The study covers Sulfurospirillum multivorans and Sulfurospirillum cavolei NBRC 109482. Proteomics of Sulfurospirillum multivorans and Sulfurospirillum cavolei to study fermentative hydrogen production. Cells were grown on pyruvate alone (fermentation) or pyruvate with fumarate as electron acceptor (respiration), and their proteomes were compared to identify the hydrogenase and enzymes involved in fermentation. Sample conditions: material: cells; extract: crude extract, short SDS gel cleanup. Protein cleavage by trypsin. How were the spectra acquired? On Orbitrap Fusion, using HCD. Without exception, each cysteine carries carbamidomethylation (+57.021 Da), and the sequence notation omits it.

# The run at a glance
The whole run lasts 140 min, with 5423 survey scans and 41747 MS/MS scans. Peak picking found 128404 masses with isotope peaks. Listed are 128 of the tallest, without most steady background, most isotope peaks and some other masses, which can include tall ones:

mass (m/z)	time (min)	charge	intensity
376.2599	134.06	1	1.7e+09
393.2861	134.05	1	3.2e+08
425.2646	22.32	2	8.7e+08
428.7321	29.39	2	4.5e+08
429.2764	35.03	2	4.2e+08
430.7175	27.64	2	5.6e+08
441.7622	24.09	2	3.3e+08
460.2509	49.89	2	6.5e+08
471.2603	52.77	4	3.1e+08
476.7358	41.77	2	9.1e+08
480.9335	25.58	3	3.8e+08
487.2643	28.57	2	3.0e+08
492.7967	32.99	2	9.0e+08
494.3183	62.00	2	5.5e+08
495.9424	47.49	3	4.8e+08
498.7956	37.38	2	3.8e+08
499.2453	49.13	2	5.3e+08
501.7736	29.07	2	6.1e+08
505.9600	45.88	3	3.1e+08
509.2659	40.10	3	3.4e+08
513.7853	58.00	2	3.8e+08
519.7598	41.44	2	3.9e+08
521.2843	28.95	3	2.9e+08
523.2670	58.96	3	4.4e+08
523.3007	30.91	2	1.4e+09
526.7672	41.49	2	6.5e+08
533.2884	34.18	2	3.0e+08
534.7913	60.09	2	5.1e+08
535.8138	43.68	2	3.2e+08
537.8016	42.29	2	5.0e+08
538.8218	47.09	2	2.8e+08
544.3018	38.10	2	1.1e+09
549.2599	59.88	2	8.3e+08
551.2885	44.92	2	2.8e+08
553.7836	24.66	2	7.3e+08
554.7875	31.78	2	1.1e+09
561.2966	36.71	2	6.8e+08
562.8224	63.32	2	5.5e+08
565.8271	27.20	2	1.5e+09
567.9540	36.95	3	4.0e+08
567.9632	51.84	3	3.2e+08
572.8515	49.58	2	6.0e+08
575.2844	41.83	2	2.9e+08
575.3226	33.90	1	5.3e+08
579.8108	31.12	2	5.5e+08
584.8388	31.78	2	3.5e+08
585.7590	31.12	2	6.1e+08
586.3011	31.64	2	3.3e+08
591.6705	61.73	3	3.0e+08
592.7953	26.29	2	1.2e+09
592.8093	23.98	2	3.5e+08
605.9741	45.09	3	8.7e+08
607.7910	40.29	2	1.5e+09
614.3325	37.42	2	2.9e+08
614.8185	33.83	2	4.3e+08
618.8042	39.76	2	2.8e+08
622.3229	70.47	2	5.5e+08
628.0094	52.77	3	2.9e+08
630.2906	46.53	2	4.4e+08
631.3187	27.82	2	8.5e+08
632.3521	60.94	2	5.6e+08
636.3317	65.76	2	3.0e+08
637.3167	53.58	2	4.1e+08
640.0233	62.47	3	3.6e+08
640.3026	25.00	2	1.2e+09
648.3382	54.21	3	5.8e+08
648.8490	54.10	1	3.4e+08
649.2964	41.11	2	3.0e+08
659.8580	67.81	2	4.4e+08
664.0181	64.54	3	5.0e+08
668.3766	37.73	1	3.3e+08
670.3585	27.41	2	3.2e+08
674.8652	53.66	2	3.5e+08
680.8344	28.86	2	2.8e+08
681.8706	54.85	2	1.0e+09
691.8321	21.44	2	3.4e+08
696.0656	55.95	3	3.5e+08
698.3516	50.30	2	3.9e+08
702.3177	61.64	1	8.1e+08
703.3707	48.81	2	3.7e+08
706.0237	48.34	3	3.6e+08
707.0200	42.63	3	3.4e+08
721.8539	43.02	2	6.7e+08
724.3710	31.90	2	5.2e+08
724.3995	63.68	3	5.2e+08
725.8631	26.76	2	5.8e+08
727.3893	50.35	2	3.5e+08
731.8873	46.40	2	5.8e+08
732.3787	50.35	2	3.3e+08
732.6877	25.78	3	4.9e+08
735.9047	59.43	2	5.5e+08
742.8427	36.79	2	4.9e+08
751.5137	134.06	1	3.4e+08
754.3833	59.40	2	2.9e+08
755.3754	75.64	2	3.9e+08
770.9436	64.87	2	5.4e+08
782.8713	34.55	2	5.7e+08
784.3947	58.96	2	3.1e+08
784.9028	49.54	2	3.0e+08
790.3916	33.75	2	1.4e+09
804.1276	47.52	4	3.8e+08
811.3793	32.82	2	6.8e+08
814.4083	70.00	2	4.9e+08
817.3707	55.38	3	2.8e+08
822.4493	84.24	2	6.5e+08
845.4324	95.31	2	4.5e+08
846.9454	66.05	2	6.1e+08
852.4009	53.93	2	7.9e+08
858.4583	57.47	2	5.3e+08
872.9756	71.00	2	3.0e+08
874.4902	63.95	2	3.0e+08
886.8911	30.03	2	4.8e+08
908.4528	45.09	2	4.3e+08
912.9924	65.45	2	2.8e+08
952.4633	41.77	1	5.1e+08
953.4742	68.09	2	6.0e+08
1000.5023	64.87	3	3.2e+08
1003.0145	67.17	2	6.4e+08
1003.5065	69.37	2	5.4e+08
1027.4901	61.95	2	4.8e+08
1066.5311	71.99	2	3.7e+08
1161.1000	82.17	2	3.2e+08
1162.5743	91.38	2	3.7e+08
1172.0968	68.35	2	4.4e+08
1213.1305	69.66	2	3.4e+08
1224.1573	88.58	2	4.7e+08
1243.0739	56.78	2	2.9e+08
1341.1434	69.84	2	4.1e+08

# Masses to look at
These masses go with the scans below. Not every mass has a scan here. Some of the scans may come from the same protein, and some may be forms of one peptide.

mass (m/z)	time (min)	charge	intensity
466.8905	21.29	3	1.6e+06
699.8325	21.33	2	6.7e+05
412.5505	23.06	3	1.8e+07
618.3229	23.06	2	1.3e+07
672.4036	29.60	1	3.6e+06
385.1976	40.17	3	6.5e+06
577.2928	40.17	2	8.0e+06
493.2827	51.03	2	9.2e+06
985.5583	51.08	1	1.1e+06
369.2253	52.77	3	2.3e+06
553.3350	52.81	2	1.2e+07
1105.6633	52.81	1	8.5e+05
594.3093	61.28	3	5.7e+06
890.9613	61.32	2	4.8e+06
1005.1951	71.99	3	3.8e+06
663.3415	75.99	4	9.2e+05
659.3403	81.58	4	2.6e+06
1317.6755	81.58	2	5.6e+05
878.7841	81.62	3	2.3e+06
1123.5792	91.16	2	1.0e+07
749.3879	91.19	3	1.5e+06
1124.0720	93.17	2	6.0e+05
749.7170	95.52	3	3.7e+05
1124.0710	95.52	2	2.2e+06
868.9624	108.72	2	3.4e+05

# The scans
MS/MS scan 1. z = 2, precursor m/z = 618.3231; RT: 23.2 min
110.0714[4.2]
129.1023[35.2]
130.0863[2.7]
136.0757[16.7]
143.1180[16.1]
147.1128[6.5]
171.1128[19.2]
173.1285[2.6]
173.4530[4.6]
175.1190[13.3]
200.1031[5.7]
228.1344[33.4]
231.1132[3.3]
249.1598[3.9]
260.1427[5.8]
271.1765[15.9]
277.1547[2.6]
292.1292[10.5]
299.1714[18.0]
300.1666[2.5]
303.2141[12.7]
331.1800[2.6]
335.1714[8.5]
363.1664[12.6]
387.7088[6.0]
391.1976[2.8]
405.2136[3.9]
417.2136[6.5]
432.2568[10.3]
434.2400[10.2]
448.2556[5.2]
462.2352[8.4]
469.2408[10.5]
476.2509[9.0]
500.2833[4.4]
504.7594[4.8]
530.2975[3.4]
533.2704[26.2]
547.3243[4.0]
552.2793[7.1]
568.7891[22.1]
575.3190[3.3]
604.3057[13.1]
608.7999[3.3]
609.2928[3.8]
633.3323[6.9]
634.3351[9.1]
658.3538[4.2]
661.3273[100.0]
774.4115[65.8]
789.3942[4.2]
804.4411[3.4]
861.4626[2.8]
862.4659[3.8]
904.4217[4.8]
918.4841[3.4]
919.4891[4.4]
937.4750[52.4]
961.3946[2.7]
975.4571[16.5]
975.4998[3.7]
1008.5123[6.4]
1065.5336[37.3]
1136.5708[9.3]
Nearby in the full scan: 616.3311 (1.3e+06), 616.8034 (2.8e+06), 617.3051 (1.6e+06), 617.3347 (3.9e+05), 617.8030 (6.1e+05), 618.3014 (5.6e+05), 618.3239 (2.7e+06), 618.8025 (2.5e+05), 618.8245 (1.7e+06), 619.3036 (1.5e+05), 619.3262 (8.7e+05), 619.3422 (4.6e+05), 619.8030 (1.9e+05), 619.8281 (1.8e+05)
Peak identities:
661.3273 y(6)
774.4115 y(7)
937.4750 y(8)
1065.5336 y(10)
228.1344 b(3)
533.2704 y(10)++
568.7891 y(11)++
171.1128 b(2)
299.1714 b(4)
136.0757 immonium Y
143.1180 a(2)
271.1765 a(4)
175.1190 y(1)
604.3057 y(5)
303.2141 y(2)
363.1664 int. AGAY
292.1292 int. GAY
469.2408 y(8)++
432.2568 y(3)
434.2400 a(5)
1136.5708 y(11)
462.2352 b(5)
1008.5123 y(9)
387.7088 y(7)++
200.1031 int. AGA
504.7594 y(9)++
547.3243 a(6)
249.1598 int. YL-CO
405.2136 int. GAYL
575.3190 b(6)
391.1976 int. YLGG
277.1547 int. YL
Candidate: VAGAYLGGDEKR, 0.99
Protein: Threonine--tRNA ligase (thrS, A0AA86AK85)

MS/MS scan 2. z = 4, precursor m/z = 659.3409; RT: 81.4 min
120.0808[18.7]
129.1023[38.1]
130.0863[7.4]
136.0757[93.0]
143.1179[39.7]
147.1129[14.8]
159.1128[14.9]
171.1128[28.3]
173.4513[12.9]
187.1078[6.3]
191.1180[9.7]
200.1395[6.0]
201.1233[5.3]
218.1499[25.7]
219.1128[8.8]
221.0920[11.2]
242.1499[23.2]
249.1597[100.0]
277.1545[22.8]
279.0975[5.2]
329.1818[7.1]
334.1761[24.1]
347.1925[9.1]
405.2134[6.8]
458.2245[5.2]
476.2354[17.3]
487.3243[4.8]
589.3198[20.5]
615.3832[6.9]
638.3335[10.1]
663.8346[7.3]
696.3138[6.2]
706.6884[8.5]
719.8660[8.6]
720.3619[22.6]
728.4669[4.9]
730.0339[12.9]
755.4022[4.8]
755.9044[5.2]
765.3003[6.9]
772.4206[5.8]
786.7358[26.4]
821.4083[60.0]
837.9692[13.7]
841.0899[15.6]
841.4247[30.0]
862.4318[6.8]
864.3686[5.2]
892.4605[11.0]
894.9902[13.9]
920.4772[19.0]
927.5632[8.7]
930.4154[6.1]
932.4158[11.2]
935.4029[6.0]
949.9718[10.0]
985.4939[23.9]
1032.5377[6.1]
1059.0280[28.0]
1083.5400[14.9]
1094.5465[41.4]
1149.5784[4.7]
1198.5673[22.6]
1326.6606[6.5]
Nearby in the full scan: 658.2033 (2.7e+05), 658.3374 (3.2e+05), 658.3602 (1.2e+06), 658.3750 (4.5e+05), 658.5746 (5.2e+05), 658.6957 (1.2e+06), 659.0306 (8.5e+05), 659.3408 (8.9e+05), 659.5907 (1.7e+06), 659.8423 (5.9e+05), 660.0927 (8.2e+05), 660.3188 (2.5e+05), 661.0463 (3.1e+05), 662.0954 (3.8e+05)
Peak identities:
249.1597 a(2)
136.0757 immonium Y
821.4083 y(7)
1094.5465 y(19)++
143.1179 int. GI-CO
129.1023 y(1)-H2O
841.4247 y(22)+++ M+1
171.1128 int. GI
1059.0280 y(18)++
786.7358 y(21)+++
218.1499 y(2)
334.1761 b(3)
985.4939 y(17)++
242.1499 int. GIA
277.1545 b(2)
720.3619 y(6)
1198.5673 y(10)
589.3198 y(5)
920.4772 y(8)
120.0808 immonium F
476.2354 y(4)
841.0899 y(22)+++
1083.5400 y(9)
147.1129 y(1)
730.0339 y(19)+++
221.0920 int. YG
892.4605 y(15)++
949.9718 y(16)++
191.1180 int. AF-CO
347.1925 y(3)
219.1128 int. AF
130.0863 y(1)-NH3
663.8346 y(11)++
329.1818 y(3)-H2O
405.2134 int. YGIA
1326.6606 y(11)
200.1395 y(2)-H2O
201.1233 y(2)-NH3
279.0975 int. DY
458.2245 y(4)-H2O
Candidate: IYGIAFADKESLKDYVTMIEEAK, 0.99
Protein: Threonine--tRNA ligase (thrS, A0AA86AK85)

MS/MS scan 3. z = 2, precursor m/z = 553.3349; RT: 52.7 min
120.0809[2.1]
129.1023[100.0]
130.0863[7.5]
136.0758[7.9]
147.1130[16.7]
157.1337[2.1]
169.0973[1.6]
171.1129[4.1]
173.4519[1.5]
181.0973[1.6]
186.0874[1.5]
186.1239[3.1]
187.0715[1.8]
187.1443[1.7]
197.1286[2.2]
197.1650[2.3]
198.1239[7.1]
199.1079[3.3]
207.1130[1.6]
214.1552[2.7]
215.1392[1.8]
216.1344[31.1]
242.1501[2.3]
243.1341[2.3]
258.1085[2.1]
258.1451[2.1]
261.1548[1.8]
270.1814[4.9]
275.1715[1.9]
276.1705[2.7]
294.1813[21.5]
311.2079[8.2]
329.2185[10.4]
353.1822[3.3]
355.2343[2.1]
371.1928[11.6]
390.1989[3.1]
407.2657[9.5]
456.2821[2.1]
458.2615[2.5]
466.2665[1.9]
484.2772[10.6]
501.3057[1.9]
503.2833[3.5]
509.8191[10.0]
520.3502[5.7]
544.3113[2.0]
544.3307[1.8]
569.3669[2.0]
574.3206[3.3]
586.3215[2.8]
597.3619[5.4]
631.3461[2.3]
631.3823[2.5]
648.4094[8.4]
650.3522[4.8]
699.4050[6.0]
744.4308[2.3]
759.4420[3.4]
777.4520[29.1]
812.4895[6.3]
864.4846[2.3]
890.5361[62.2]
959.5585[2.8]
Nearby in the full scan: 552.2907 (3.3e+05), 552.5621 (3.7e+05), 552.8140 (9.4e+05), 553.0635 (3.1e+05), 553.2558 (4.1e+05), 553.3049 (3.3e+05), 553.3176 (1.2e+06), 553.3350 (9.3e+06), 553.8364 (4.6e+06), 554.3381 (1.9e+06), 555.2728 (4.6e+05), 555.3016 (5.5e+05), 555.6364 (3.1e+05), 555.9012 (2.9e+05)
Peak identities:
129.1023 y(1)-H2O
890.5361 y(7)
216.1344 b(2)
777.4520 y(6)
294.1813 y(2)
147.1130 y(1)
371.1928 int. LEQ
484.2772 int. LEQL
329.2185 b(3)
509.8191 y(8)++
407.2657 y(3)
648.4094 y(5)
311.2079 b(3)-H2O
130.0863 y(1)-NH3
198.1239 b(2)-H2O
812.4895 b(7)
699.4050 b(6)
520.3502 y(4)
759.4420 y(6)-H2O
199.1079 b(2)-NH3
353.1822 int. LEQ-H2O
959.5585 b(8)
586.3215 b(5)
276.1705 y(2)-H2O
214.1552 int. QL-CO
631.3823 y(5)-NH3
458.2615 b(4)
242.1501 int. QL
243.1341 int. LE
258.1085 int. EQ
355.2343 int. QLL
120.0809 immonium F
501.3057 y(8)-NH3++
215.1392 int. LE-CO
544.3307 parent-H2O++
Candidate: SKLEQLLFK, 0.99
Protein: Threonine--tRNA ligase (thrS, A0AA86AK85)

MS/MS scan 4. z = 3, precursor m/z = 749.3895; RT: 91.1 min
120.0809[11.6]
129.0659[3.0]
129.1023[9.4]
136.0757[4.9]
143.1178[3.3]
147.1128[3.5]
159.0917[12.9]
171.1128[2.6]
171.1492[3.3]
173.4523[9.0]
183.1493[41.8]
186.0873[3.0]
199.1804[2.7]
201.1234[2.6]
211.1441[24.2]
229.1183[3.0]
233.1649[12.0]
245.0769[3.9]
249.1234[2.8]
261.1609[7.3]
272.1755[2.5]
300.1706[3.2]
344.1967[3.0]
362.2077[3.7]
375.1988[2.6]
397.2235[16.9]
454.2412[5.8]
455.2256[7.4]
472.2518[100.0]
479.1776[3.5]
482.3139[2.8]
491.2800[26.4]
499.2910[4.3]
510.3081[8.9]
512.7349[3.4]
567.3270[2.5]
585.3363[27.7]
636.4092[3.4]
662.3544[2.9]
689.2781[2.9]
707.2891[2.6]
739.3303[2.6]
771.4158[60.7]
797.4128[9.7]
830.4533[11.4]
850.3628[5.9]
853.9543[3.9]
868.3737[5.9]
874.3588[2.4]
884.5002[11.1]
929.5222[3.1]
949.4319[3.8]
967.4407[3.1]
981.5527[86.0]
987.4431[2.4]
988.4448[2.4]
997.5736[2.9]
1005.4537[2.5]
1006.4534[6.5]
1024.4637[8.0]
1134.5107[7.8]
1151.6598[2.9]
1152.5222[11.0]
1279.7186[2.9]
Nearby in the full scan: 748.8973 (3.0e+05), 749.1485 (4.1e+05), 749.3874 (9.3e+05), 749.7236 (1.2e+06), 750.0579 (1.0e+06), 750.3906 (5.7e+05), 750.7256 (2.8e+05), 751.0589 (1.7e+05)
Peak identities:
472.2518 y(5)
981.5527 y(9)
771.4158 y(7)
183.1493 int. LP-CO
585.3363 y(6)
491.2800 y(9)++
211.1441 int. LP
397.2235 int. PIW
159.0917 immonium W
233.1649 a(2)
120.0809 immonium F
884.5002 y(8)
1152.5222 b(11)
129.1023 y(1)-H2O
510.3081 int. LPIW
1024.4637 b(9)
1134.5107 b(11)-H2O
455.2256 y(5)-NH3
261.1609 b(2)
1006.4534 b(9)-H2O
850.3628 b(7)-H2O
868.3737 b(7)
245.0769 int. DE
949.4319 b(8)-H2O
362.2077 b(3)
479.1776 int. TFDD
147.1128 y(1)
143.1178 int. GL-CO
300.1706 int. IW
967.4407 b(8)
229.1183 int. EV
344.1967 b(3)-H2O
129.0659 int. GA
186.0873 int. GAG
1279.7186 y(13)
1151.6598 y(11)
249.1234 int. FT
375.1988 y(4)
739.3303 b(6)
201.1234 int. EV-CO
171.1128 int. GL
272.1755 int. IW-CO
Candidate: LFTFDDEVGAGLPIWLPNGGK, 0.99
Protein: Threonine--tRNA ligase (thrS, A0AA86AK85)

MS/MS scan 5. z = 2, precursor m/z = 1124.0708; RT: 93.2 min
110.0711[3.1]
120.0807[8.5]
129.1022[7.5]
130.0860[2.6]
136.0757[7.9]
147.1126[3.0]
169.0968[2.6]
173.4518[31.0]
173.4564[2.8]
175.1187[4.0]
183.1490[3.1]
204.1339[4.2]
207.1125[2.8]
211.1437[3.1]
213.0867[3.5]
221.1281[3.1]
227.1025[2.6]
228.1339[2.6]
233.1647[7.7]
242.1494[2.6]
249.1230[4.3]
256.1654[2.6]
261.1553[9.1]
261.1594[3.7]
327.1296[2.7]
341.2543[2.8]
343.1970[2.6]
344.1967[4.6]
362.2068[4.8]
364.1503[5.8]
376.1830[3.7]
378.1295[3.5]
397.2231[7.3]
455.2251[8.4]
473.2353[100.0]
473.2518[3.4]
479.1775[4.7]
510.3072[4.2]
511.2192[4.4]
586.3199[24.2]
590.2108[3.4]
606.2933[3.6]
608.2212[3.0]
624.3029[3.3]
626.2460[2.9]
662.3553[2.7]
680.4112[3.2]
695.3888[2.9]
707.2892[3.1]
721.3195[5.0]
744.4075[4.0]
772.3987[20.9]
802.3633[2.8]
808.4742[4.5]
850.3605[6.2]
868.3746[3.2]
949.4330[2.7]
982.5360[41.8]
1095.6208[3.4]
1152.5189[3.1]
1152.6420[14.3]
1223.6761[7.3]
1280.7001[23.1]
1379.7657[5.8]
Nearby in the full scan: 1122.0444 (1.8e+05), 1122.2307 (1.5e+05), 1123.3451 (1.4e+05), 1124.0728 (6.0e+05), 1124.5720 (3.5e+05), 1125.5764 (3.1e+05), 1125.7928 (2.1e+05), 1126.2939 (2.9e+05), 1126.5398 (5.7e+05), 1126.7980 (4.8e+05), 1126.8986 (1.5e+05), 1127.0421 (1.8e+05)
Relative to scan 4, this peptide measures about 0.98 Da heavier. Shared peaks include scan 4's b(2), b(3), b(7), b(11) and y(1). Moved by the same mass: scan 4's y(4) to 376.1830, y(5) to 473.2353, y(6) to 586.3199, y(7) to 772.3987, y(9) to 982.5360.
Peak identities:
473.2353 y(5)
982.5360 y(9)
586.3199 y(6)
1280.7001 y(13)
772.3987 y(7)
1152.6420 y(11)
261.1553 y(3)
120.0807 immonium F
233.1647 a(2)
129.1022 y(1)-H2O
1223.6761 y(12)
397.2231 int. PIW
850.3605 b(7)-H2O
364.1503 int. TFD
1379.7657 y(14)
721.3195 b(6)-H2O
362.2068 b(3)
479.1775 int. TFDD
344.1967 b(3)-H2O
511.2192 int. FTFD
249.1230 int. FT
510.3072 int. LPIW
204.1339 y(2)
376.1830 y(4)
261.1594 b(2)
606.2933 b(5)-H2O
213.0867 int. PN(+0.98)
378.1295 int. FDD
1095.6208 y(10)
624.3029 b(5)
868.3746 b(7)
1152.5189 b(11)
183.1490 int. LP-CO
211.1437 int. LP
221.1281 int. FT-CO
147.1126 y(1)
949.4330 b(8)-H2O
327.1296 int. PN(+0.98)GG
228.1339 int. VGA
242.1494 int. AGL
130.0860 y(1)-NH3
Candidate: LFTFDDEVGAGLPIWLPN(+0.98)GGK, 0.99
Protein: Threonine--tRNA ligase (thrS, A0AA86AK85)

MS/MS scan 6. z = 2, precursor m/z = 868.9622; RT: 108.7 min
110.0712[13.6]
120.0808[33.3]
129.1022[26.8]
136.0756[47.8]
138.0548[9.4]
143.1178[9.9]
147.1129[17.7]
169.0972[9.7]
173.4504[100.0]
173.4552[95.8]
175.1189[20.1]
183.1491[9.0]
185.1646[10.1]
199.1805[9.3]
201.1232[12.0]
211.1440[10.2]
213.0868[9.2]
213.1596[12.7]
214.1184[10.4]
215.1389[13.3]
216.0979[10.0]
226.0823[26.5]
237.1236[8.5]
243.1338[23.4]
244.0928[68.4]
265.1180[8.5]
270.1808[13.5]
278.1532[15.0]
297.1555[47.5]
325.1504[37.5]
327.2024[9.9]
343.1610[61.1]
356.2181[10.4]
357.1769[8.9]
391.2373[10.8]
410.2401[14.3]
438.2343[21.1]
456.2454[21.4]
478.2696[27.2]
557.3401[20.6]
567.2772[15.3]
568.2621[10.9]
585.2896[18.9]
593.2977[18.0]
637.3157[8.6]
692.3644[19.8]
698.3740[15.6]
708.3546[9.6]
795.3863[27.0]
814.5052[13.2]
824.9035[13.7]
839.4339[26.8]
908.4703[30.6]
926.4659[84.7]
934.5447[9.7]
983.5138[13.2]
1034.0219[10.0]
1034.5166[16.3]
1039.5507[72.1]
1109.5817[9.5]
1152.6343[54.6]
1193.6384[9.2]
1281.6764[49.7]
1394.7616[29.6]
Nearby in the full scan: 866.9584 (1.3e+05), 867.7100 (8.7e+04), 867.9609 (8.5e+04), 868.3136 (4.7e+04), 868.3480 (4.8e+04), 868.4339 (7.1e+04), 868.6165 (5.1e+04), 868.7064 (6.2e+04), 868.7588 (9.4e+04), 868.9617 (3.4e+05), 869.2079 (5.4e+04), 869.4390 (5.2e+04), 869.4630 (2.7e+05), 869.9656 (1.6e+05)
Peak identities:
926.4659 y(8)
1039.5507 y(9)
244.0928 b(2)
343.1610 b(3)
1152.6343 y(10)
1281.6764 y(11)
325.1504 b(3)-H2O
120.0808 immonium F
1394.7616 y(12)
478.2696 y(4)
129.1022 y(1)-H2O
839.4339 y(7)
226.0823 b(2)-H2O
243.1338 int. LE
456.2454 b(4)
438.2343 b(4)-H2O
692.3644 y(6)
585.2896 b(5)
593.2977 y(5)
147.1129 y(1)
698.3740 b(6)
567.2772 b(5)-H2O
278.1532 y(2)
215.1389 int. LE-CO
213.1596 int. VL
201.1232 int. LS
568.2621 b(5)-NH3
391.2373 y(3)
214.1184 int. NV
356.2181 int. LEI
185.1646 int. VL-CO
216.0979 a(2)
327.2024 int. NVL
Candidate: ENVLEILSFVDSIMK, 0.99
Protein: Threonine--tRNA ligase (thrS, A0AA86AK85)

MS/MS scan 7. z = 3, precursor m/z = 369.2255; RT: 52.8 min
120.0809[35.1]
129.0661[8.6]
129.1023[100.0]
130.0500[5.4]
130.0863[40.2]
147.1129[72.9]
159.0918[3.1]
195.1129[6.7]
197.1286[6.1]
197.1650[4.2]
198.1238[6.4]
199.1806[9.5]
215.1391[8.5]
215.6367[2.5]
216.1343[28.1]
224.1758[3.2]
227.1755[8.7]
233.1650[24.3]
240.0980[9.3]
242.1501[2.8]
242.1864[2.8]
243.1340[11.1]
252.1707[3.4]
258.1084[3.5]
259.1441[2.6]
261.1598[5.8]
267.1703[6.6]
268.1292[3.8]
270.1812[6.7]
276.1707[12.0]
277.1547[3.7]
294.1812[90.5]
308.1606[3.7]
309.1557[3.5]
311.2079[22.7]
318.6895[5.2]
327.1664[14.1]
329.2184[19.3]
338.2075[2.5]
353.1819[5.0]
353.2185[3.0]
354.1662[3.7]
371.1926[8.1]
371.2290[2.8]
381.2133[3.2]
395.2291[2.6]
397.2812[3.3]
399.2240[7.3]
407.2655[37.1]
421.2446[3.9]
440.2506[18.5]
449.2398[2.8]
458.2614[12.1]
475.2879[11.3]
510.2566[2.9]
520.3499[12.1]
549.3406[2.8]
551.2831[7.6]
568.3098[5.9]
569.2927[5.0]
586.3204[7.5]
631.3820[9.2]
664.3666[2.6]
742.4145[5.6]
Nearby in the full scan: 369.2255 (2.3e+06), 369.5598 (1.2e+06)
The same neutral mass as scan 3, at another charge and at about the same time. Shared peaks include scan 3's b(2), b(3), b(4), b(5), y(1), y(2), y(3) and y(4).
Peak identities:
129.1023 y(1)-H2O
294.1812 y(2)
147.1129 y(1)
130.0863 y(1)-NH3
407.2655 y(3)
120.0809 immonium F
216.1343 b(2)
233.1650 int. LF-CO
311.2079 b(3)-H2O
329.2184 b(3)
440.2506 b(4)-H2O
458.2614 b(4)
520.3499 y(4)
276.1707 y(2)-H2O
243.1340 int. LE
199.1806 int. LL-CO
240.0980 int. EQ-H2O
631.3820 y(5)-NH3
227.1755 int. LL
215.1391 int. LE-CO
371.1926 int. LEQ
586.3204 b(5)
198.1238 b(2)-H2O
568.3098 b(5)-H2O
261.1598 int. LF
353.1819 int. LEQ-H2O
569.2927 b(5)-NH3
277.1547 y(2)-NH3
258.1084 int. EQ
353.2185 int. KLE-H2O
371.2290 int. KLE
242.1501 int. QL
242.1864 int. KL
Candidate: SKLEQLLFK, 0.99
Protein: Threonine--tRNA ligase (thrS, A0AA86AK85)

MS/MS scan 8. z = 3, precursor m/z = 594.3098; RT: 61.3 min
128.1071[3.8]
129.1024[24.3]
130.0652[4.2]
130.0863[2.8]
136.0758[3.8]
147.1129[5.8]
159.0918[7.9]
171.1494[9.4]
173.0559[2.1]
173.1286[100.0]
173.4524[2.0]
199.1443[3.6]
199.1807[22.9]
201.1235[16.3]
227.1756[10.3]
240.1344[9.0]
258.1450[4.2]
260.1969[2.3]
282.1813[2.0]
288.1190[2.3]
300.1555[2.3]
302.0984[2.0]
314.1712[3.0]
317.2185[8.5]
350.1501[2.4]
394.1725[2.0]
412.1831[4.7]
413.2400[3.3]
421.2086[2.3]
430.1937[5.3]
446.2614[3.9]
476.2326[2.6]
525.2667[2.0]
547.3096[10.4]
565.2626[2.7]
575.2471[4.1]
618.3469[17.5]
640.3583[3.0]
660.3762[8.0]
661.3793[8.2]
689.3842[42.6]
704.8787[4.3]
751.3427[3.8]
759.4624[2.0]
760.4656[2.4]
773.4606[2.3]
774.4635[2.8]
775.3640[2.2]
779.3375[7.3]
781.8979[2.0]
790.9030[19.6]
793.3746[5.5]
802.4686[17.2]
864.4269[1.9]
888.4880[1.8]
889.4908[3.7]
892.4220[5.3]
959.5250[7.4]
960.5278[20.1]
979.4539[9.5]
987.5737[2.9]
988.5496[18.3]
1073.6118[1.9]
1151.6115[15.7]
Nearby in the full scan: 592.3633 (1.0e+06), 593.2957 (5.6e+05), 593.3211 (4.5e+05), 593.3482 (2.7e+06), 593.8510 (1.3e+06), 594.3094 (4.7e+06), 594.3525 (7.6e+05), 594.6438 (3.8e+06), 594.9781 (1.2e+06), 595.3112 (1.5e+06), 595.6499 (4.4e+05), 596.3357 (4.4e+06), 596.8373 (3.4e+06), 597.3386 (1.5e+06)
Peak identities:
173.1286 a(2)
689.3842 y(7)
129.1024 y(1)-H2O
790.9030 y(14)++
988.5496 y(9)
618.3469 y(6)
802.4686 y(8)
201.1235 b(2)
1151.6115 y(10)
547.3096 y(5)
979.4539 b(8)
240.1344 b(3)-H2O
317.2185 y(3)
159.0918 immonium W
147.1129 y(1)
793.3746 b(7)
430.1937 int. GDEK
704.8787 y(12)++
258.1450 b(3)
446.2614 y(4)
136.0758 immonium Y
640.3583 y(11)++
130.0863 y(1)-NH3
350.1501 int. YW
288.1190 int. TEG
300.1555 int. EGL
421.2086 int. EKY
260.1969 y(2)
775.3640 b(7)-H2O
173.0559 int. GD
302.0984 int. GDE
781.8979 y(14)-H2O++
Candidate: SIGDEKYWIAATEGLK, 0.99
Protein: Threonine--tRNA ligase (thrS, A0AA86AK85)
Likely also present: IIADIPALMTK (2+, m/z 593.35): b(2) 227.1756, b(4) 413.2400, y(6) 660.3762, y(7) 773.4606, y(8) 888.4880, y(9) 959.5250

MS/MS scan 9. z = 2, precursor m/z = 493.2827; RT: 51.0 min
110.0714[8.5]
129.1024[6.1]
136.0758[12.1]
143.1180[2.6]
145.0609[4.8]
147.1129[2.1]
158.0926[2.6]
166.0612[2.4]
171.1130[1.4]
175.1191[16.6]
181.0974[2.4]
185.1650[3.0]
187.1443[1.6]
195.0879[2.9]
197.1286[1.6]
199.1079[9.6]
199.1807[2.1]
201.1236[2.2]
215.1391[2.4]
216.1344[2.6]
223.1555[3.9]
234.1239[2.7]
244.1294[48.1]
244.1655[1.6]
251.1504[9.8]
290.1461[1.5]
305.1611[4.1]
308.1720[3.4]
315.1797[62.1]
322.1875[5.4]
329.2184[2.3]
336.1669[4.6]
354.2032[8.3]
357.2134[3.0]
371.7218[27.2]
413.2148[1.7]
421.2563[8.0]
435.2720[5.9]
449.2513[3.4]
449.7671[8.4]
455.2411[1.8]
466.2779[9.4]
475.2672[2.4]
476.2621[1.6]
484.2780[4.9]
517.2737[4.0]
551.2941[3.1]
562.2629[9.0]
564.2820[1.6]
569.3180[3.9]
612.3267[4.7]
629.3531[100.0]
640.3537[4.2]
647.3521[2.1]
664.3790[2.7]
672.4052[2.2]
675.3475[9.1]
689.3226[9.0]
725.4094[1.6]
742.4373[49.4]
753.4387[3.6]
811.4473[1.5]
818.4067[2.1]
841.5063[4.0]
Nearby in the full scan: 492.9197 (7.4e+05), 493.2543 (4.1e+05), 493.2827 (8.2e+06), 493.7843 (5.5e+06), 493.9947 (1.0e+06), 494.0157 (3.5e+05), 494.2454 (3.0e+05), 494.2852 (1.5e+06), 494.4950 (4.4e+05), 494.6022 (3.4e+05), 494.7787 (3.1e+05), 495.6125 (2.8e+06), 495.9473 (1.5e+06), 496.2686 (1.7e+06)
Peak identities:
629.3531 y(5)
315.1797 y(5)++
742.4373 y(6)
244.1294 b(3)
371.7218 y(6)++
175.1191 y(1)
251.1504 int. LH
110.0714 immonium H
449.7671 y(8)++
421.2563 y(7)++
435.2720 y(3)
322.1875 y(2)
484.2780 parent-H2O++
145.0609 b(2)
612.3267 y(5)-NH3
305.1611 y(2)-NH3
841.5063 y(7)
223.1555 int. LH-CO
308.1720 int. LHG
551.2941 b(6)
357.2134 b(4)
195.0879 int. HG
664.3790 b(7)
158.0926 y(1)-NH3
143.1180 int. GL-CO
216.1344 a(3)
475.2672 y(4)-NH3
329.2184 a(4)
455.2411 int. HGLF
725.4094 y(6)-NH3
476.2621 b(5)-H2O
811.4473 b(8)
171.1130 int. GL
Candidate: SGVLHGLFR, 0.99
Protein: Threonine--tRNA ligase (thrS, A0AA86AK85)

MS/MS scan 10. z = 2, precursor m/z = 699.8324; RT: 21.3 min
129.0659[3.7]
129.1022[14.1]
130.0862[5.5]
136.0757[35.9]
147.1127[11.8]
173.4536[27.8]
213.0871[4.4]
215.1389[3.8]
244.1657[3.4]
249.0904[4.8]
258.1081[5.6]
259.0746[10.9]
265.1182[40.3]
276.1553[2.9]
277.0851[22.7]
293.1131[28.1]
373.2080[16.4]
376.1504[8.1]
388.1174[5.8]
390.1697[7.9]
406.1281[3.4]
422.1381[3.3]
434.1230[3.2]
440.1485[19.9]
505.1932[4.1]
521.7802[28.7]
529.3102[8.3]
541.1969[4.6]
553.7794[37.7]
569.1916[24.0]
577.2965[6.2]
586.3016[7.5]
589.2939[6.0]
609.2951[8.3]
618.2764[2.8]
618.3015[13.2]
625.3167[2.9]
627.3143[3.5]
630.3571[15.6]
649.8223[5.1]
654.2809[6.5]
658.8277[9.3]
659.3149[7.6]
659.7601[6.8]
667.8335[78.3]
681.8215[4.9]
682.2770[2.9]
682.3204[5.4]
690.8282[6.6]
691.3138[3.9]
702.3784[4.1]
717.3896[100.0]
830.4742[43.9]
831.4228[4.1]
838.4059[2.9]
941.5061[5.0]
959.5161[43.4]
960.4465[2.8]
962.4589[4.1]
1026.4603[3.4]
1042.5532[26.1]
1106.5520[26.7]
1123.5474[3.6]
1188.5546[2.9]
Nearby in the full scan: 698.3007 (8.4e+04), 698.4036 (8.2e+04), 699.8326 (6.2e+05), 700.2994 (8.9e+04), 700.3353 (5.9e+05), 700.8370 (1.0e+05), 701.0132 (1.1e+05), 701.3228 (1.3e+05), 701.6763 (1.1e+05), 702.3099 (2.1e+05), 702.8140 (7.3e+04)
Peak identities:
717.3896 y(6)
667.8335 parent-CH4SO++
830.4742 y(7)
959.5161 y(8)
265.1182 a(2)
553.7794 y(9)++
136.0757 immonium Y
521.7802 y(9)-CH4SO++
293.1131 b(2)
1106.5520 y(9)
1042.5532 y(9)-CH4SO
569.1916 b(4)
277.0851 int. EM(+15.99)
440.1485 b(3)
373.2080 y(3)
630.3571 y(5)
129.1022 y(1)-H2O
618.3015 y(10)++
147.1127 y(1)
259.0746 int. EM(+15.99)-H2O
529.3102 y(4)
609.2951 y(10)-H2O++
376.1504 b(3)-CH4SO
390.1697 int. M(+15.99)EI
586.3016 y(10)-CH4SO++
690.8282 parent-H2O++
654.2809 a(5)
388.1174 int. EM(+15.99)E-H2O
130.0862 y(1)-NH3
941.5061 y(8)-H2O
249.0904 int. EM(+15.99)-CO
541.1969 a(4)
505.1932 b(4)-CH4SO
962.4589 b(8)-CH4SO
691.3138 parent-NH3++
1026.4603 b(8)
406.1281 int. EM(+15.99)E
422.1381 b(3)-H2O
682.2770 b(5)
276.1553 y(2)
1188.5546 b(10)-CH4SO
618.2764 b(5)-CH4SO
Candidate: YEM(+15.99)EISTRPEK, 0.99
Protein: Threonine--tRNA ligase (thrS, A0AA86AK85)

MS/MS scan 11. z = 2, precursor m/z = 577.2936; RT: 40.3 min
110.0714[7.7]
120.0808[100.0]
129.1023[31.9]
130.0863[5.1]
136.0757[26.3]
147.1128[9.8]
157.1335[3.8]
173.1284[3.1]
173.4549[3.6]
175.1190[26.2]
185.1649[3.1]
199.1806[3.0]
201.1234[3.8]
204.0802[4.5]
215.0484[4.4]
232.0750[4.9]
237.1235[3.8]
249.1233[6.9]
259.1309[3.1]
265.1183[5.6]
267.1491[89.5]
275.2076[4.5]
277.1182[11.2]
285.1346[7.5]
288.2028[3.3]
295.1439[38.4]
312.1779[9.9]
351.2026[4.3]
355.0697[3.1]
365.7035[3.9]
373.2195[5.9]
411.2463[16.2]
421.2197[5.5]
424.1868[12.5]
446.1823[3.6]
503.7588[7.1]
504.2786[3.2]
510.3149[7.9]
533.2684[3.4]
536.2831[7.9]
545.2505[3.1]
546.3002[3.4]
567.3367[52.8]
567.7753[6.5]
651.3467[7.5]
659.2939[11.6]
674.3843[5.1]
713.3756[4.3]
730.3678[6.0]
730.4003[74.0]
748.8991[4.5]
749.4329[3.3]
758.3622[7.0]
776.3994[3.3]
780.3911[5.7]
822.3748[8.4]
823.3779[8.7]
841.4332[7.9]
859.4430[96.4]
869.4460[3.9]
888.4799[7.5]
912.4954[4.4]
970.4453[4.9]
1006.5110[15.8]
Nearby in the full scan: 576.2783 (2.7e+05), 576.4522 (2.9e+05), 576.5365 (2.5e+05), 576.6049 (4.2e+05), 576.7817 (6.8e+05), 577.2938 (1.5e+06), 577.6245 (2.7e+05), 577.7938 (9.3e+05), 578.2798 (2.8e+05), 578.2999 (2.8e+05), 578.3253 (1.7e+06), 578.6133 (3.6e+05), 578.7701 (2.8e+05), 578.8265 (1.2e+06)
Peak identities:
120.0808 immonium F
859.4430 y(7)
267.1491 a(2)
730.4003 y(6)
567.3367 y(5)
295.1439 b(2)
136.0757 immonium Y
175.1190 y(1)
411.2463 y(3)
1006.5110 y(8)
424.1868 b(3)
277.1182 int. FE
312.1779 y(2)
510.3149 y(4)
841.4332 y(7)-H2O
110.0714 immonium H
503.7588 y(8)++
249.1233 int. FE-CO
421.2197 y(7)-H2O++
713.3756 y(6)-NH3
365.7035 y(6)++
Candidate: FFEYGVVHR, 0.99
Protein: Threonine--tRNA ligase (thrS, A0AA86AK85)

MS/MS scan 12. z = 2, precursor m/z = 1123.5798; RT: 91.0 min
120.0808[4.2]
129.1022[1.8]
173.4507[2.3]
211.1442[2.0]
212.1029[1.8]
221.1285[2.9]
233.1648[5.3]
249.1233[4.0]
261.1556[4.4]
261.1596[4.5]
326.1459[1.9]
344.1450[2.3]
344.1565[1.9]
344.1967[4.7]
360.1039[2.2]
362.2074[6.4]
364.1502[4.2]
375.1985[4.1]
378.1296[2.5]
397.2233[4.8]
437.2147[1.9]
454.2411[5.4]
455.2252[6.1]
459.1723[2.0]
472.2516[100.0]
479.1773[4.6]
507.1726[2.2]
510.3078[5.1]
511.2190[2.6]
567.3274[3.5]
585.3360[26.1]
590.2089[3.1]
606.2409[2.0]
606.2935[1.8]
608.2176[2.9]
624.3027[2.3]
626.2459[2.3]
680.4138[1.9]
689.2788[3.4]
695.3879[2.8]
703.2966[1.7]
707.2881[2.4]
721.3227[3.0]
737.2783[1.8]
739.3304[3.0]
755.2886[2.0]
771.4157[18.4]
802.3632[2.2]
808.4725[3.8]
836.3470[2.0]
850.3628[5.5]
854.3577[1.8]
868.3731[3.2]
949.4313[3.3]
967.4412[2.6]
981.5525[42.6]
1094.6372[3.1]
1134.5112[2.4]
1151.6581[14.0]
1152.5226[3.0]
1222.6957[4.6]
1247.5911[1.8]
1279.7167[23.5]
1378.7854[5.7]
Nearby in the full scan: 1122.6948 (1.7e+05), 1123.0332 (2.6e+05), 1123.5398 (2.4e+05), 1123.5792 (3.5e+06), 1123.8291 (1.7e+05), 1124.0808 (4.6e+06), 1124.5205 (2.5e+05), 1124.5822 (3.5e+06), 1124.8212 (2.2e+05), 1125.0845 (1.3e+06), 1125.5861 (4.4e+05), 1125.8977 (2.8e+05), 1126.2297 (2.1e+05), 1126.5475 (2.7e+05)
The same neutral mass as scan 4, at another charge and at about the same time. Shared peaks include that scan's b(11), y(4), y(5), y(6), y(7), y(9), y(11) and y(13).
Peak identities:
472.2516 y(5)
981.5525 y(9)
585.3360 y(6)
1279.7167 y(13)
771.4157 y(7)
1151.6581 y(11)
362.2074 b(3)
455.2252 y(5)-NH3
1378.7854 y(14)
850.3628 b(7)-H2O
233.1648 a(2)
510.3078 int. LPIW
397.2233 int. PIW
344.1967 b(3)-H2O
1222.6957 y(12)
479.1773 int. TFDD
261.1596 b(2)
261.1556 y(3)
364.1502 int. TFD
120.0808 immonium F
375.1985 y(4)
249.1233 int. FT
949.4313 b(8)-H2O
868.3731 b(7)
1094.6372 y(10)
721.3227 b(6)-H2O
1152.5226 b(11)
739.3304 b(6)
221.1285 int. FT-CO
511.2190 int. FTFD
967.4412 b(8)
378.1296 int. FDD
1134.5112 b(11)-H2O
624.3027 b(5)
344.1450 int. DEV
360.1039 int. DDE
507.1726 int. FDDE
459.1723 int. DDEV
211.1442 int. LP
326.1459 int. PNGG
1247.5911 b(12)-H2O
129.1022 y(1)-H2O
212.1029 int. PN
606.2935 b(5)-H2O
Candidate: LFTFDDEVGAGLPIWLPNGGK, 0.99
Protein: Threonine--tRNA ligase (thrS, A0AA86AK85)

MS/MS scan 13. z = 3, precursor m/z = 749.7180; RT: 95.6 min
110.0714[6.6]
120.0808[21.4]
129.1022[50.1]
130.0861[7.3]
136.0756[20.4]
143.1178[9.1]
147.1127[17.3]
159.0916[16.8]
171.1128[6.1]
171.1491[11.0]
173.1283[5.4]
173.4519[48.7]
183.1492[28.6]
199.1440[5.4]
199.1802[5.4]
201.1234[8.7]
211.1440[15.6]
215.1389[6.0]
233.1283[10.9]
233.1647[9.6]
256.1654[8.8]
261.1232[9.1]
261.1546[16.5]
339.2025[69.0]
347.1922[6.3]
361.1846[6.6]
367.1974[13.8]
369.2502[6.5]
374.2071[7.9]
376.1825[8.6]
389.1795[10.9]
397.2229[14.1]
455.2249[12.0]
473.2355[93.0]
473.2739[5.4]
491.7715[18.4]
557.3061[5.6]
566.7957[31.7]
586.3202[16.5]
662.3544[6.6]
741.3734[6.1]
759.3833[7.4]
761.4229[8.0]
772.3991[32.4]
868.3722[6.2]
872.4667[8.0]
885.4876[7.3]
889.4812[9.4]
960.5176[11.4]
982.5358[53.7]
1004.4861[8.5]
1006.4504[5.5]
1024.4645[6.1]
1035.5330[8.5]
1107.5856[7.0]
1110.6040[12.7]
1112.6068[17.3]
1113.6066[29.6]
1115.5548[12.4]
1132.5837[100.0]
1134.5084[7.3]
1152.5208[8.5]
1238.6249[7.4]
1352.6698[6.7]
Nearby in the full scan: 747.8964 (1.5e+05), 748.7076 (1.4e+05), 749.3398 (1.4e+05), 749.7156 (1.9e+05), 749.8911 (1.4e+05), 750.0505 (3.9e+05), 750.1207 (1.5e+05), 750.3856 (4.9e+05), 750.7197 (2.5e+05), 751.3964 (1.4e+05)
Same neutral mass as scan 5, at another charge, but 2 min later. Recurring here: that scan's b(7), b(11), y(1), y(4), y(5), y(6), y(7) and y(9).
Peak identities:
473.2355 y(5)
339.2025 int. AGLP
982.5358 y(9)
129.1022 y(1)-H2O
772.3991 y(7)
120.0808 immonium F
491.7715 y(9)++
147.1127 y(1)
159.0916 immonium W
586.3202 y(6)
397.2229 int. PIW
233.1647 a(2)
376.1825 y(4)
1152.5208 b(11)
130.0861 y(1)-NH3
1134.5084 b(11)-H2O
885.4876 y(8)
868.3722 b(7)
1024.4645 b(9)
1006.4504 b(9)-H2O
Candidate: LFTFDDEVGAGLPIWLPN(+0.98)GGK, 0.98
Protein: Threonine--tRNA ligase (thrS, A0AA86AK85)

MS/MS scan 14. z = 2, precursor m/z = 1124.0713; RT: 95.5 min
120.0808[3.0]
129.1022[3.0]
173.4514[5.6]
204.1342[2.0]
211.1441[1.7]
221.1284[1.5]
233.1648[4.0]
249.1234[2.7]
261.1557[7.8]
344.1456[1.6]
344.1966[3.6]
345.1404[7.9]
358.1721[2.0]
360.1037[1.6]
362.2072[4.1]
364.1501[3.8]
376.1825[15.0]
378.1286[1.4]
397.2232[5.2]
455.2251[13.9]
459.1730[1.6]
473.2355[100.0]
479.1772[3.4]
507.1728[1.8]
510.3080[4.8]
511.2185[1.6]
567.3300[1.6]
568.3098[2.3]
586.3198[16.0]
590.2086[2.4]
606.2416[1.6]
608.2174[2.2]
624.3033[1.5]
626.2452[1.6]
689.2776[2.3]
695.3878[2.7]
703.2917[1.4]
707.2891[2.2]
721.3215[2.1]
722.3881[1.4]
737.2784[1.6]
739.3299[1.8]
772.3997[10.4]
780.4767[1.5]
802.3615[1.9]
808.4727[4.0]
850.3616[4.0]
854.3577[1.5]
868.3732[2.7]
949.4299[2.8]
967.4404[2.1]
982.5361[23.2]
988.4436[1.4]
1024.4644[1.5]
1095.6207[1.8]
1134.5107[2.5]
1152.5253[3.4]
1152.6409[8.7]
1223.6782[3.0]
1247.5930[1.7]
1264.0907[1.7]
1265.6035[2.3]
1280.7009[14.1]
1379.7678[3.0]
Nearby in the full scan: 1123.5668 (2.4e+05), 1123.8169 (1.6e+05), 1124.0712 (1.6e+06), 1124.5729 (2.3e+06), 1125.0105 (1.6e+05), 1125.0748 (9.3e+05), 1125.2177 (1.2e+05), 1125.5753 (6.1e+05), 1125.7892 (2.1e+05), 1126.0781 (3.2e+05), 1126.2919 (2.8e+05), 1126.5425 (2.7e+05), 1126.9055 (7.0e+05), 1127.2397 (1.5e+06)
Same precursor as scan 5, but 2 min later. The peaks in common include that scan's y(6), y(7), y(9), y(10), y(11), y(12), y(13) and y(14).
Peak identities:
473.2355 y(5)
982.5361 y(9)
586.3198 y(6)
376.1825 y(4)
1280.7009 y(13)
772.3997 y(7)
1152.6409 y(11)
397.2232 int. PIW
510.3080 int. LPIW
362.2072 b(3)
850.3616 b(7)-H2O
233.1648 a(2)
364.1501 int. TFD
344.1966 b(3)-H2O
1152.5253 b(11)
479.1772 int. TFDD
1223.6782 y(12)
1379.7678 y(14)
120.0808 immonium F
129.1022 y(1)-H2O
949.4299 b(8)-H2O
249.1234 int. FT
868.3732 b(7)
1134.5107 b(11)-H2O
568.3098 y(11)-NH3++
1265.6035 b(12)
721.3215 b(6)-H2O
967.4404 b(8)
358.1721 y(4)-H2O
204.1342 y(2)
1095.6207 y(10)
739.3299 b(6)
507.1728 int. FDDE
1247.5930 b(12)-H2O
211.1441 int. LP
360.1037 int. DDE
459.1730 int. DDEV
511.2185 int. FTFD
344.1456 int. DEV
221.1284 int. FT-CO
1024.4644 b(9)
624.3033 b(5)
378.1286 int. FDD
722.3881 int. PIWLPN(+0.98)
Candidate: LFTFDDEVGAGLPIWLPN(+0.98)GGK, 0.98
Protein: Threonine--tRNA ligase (thrS, A0AA86AK85)

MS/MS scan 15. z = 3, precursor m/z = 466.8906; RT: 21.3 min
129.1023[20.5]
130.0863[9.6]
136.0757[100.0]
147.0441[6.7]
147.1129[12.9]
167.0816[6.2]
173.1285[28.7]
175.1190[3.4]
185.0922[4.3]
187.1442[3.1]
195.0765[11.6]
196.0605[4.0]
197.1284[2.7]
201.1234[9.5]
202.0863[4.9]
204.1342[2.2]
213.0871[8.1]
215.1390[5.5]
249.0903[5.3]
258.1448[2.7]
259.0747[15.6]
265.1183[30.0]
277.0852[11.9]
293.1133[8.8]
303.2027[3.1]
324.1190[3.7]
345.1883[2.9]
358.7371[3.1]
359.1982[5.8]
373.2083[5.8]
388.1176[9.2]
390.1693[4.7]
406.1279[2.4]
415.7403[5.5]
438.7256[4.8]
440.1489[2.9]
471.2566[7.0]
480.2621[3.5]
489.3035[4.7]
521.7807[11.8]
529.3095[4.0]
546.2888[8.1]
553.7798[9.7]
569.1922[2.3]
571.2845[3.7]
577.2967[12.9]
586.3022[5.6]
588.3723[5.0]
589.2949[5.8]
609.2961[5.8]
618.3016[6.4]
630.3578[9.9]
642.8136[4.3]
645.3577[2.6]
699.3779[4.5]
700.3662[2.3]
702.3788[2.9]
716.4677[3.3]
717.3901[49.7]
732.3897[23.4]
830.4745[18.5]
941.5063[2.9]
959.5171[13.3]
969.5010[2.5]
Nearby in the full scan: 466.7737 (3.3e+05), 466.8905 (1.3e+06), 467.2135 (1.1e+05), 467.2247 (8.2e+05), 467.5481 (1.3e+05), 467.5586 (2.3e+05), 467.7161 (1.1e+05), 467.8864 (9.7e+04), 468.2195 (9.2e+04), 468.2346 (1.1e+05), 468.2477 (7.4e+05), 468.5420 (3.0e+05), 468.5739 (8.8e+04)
The same neutral mass as scan 10, at another charge and at about the same time. The peaks in common include scan 10's y(3), y(4), y(5), y(6), y(7), y(8), y(9)++ and y(10)++.
Peak identities:
136.0757 immonium Y
717.3901 y(6)
265.1183 a(2)
173.1285 int. IS-CO
129.1023 y(1)-H2O
830.4745 y(7)
259.0747 int. EM(+15.99)-H2O
959.5171 y(8)
147.1129 y(1)
277.0852 int. EM(+15.99)
521.7807 y(9)-CH4SO++
630.3578 y(5)
553.7798 y(9)++
130.0863 y(1)-NH3
201.1234 int. IS
388.1176 int. EM(+15.99)E-H2O
293.1133 b(2)
471.2566 y(8)-H2O++
618.3016 y(10)++
609.2961 y(10)-H2O++
373.2083 y(3)
359.1982 y(6)++
586.3022 y(10)-CH4SO++
415.7403 y(7)++
249.0903 int. EM(+15.99)-CO
390.1693 int. M(+15.99)EI
699.3779 y(6)-H2O
529.3095 y(4)
480.2621 y(8)++
941.5063 y(8)-H2O
345.1883 int. STR
440.1489 b(3)
258.1448 y(2)-H2O
406.1279 int. EM(+15.99)E
569.1922 b(4)
700.3662 y(6)-NH3
Candidate: YEM(+15.99)EISTRPEK, 0.99
Protein: Threonine--tRNA ligase (thrS, A0AA86AK85)

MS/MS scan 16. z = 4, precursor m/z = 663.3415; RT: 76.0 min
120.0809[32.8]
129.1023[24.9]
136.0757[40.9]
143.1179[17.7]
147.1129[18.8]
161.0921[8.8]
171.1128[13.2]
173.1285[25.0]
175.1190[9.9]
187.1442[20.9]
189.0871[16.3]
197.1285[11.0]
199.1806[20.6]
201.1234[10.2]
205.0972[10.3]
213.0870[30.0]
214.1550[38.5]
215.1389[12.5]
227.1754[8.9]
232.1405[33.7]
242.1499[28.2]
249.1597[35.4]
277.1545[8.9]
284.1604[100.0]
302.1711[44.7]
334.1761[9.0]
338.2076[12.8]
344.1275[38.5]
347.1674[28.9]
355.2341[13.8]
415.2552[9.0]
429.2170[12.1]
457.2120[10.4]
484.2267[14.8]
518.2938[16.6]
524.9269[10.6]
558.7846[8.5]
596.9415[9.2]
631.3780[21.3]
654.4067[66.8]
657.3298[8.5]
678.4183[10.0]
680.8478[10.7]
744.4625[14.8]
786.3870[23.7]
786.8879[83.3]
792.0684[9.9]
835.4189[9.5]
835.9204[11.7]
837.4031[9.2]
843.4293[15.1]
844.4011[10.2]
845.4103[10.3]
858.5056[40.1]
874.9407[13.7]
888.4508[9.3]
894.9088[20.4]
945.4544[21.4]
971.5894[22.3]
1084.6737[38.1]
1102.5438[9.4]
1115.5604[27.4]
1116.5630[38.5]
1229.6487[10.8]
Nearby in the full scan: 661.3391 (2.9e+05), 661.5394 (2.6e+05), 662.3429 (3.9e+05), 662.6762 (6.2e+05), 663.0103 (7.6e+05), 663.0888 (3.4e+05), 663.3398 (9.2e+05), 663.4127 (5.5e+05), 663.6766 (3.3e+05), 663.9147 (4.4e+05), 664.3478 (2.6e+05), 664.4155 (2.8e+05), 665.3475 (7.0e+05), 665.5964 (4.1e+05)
Against scan 2, this peptide measures about 16.00 Da heavier. Recurring here: scan 2's b(2), b(3) and y(1). Moved by the same mass, divided by the ion's charge: that scan's y(7) to 837.4031, y(19)++ to 1102.5438, y(21)+++ to 792.0684.
Peak identities:
136.0757 immonium Y
249.1597 a(2)
120.0809 immonium F
129.1023 y(1)-H2O
147.1129 y(1)
518.2938 b(5)
201.1234 y(2)-NH3
792.0684 y(21)+++
835.4189 b(22)+++
1102.5438 y(19)++
837.4031 y(7)
334.1761 b(3)
277.1545 b(2)
Candidate: IYGIAFADKESLKDYVTM(+15.99)IEEAK, 0.90
Protein: Threonine--tRNA ligase (thrS, A0AA86AK85)

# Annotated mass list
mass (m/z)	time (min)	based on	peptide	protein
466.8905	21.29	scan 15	YEM(+15.99)EISTRPEK	thrS
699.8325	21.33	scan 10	YEM(+15.99)EISTRPEK	thrS
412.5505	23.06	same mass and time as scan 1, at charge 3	VAGAYLGGDEKR	thrS
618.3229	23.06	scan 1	VAGAYLGGDEKR	thrS
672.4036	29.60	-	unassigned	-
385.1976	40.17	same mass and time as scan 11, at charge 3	FFEYGVVHR	thrS
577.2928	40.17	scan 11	FFEYGVVHR	thrS
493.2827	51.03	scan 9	SGVLHGLFR	thrS
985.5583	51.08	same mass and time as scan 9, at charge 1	SGVLHGLFR	thrS
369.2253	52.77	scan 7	SKLEQLLFK	thrS
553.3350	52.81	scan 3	SKLEQLLFK	thrS
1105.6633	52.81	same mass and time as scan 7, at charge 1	SKLEQLLFK	thrS
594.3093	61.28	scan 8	SIGDEKYWIAATEGLK	thrS
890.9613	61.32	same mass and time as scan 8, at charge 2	SIGDEKYWIAATEGLK	thrS
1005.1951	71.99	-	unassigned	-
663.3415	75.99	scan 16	IYGIAFADKESLKDYVTM(+15.99)IEEAK	thrS
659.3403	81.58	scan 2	IYGIAFADKESLKDYVTMIEEAK	thrS
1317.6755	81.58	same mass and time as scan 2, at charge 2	IYGIAFADKESLKDYVTMIEEAK	thrS
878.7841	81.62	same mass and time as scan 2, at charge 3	IYGIAFADKESLKDYVTMIEEAK	thrS
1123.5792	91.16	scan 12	LFTFDDEVGAGLPIWLPNGGK	thrS
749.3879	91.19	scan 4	LFTFDDEVGAGLPIWLPNGGK	thrS
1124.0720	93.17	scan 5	LFTFDDEVGAGLPIWLPN(+0.98)GGK	thrS
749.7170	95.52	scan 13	LFTFDDEVGAGLPIWLPN(+0.98)GGK	thrS
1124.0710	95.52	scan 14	LFTFDDEVGAGLPIWLPN(+0.98)GGK	thrS
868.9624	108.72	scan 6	ENVLEILSFVDSIMK	thrS

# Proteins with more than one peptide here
- Scans 1, 2, 3, 4, 5, 6, 7, 8, 9, 10, 11, 12, 13, 14, 15 and 16: 9 peptides of Threonine--tRNA ligase (thrS, A0AA86AK85). These scans cover residues 169-180, 186-208, 221-241, 244-252, 324-332, 336-344, 364-378 and 384-410 of its 605 residues.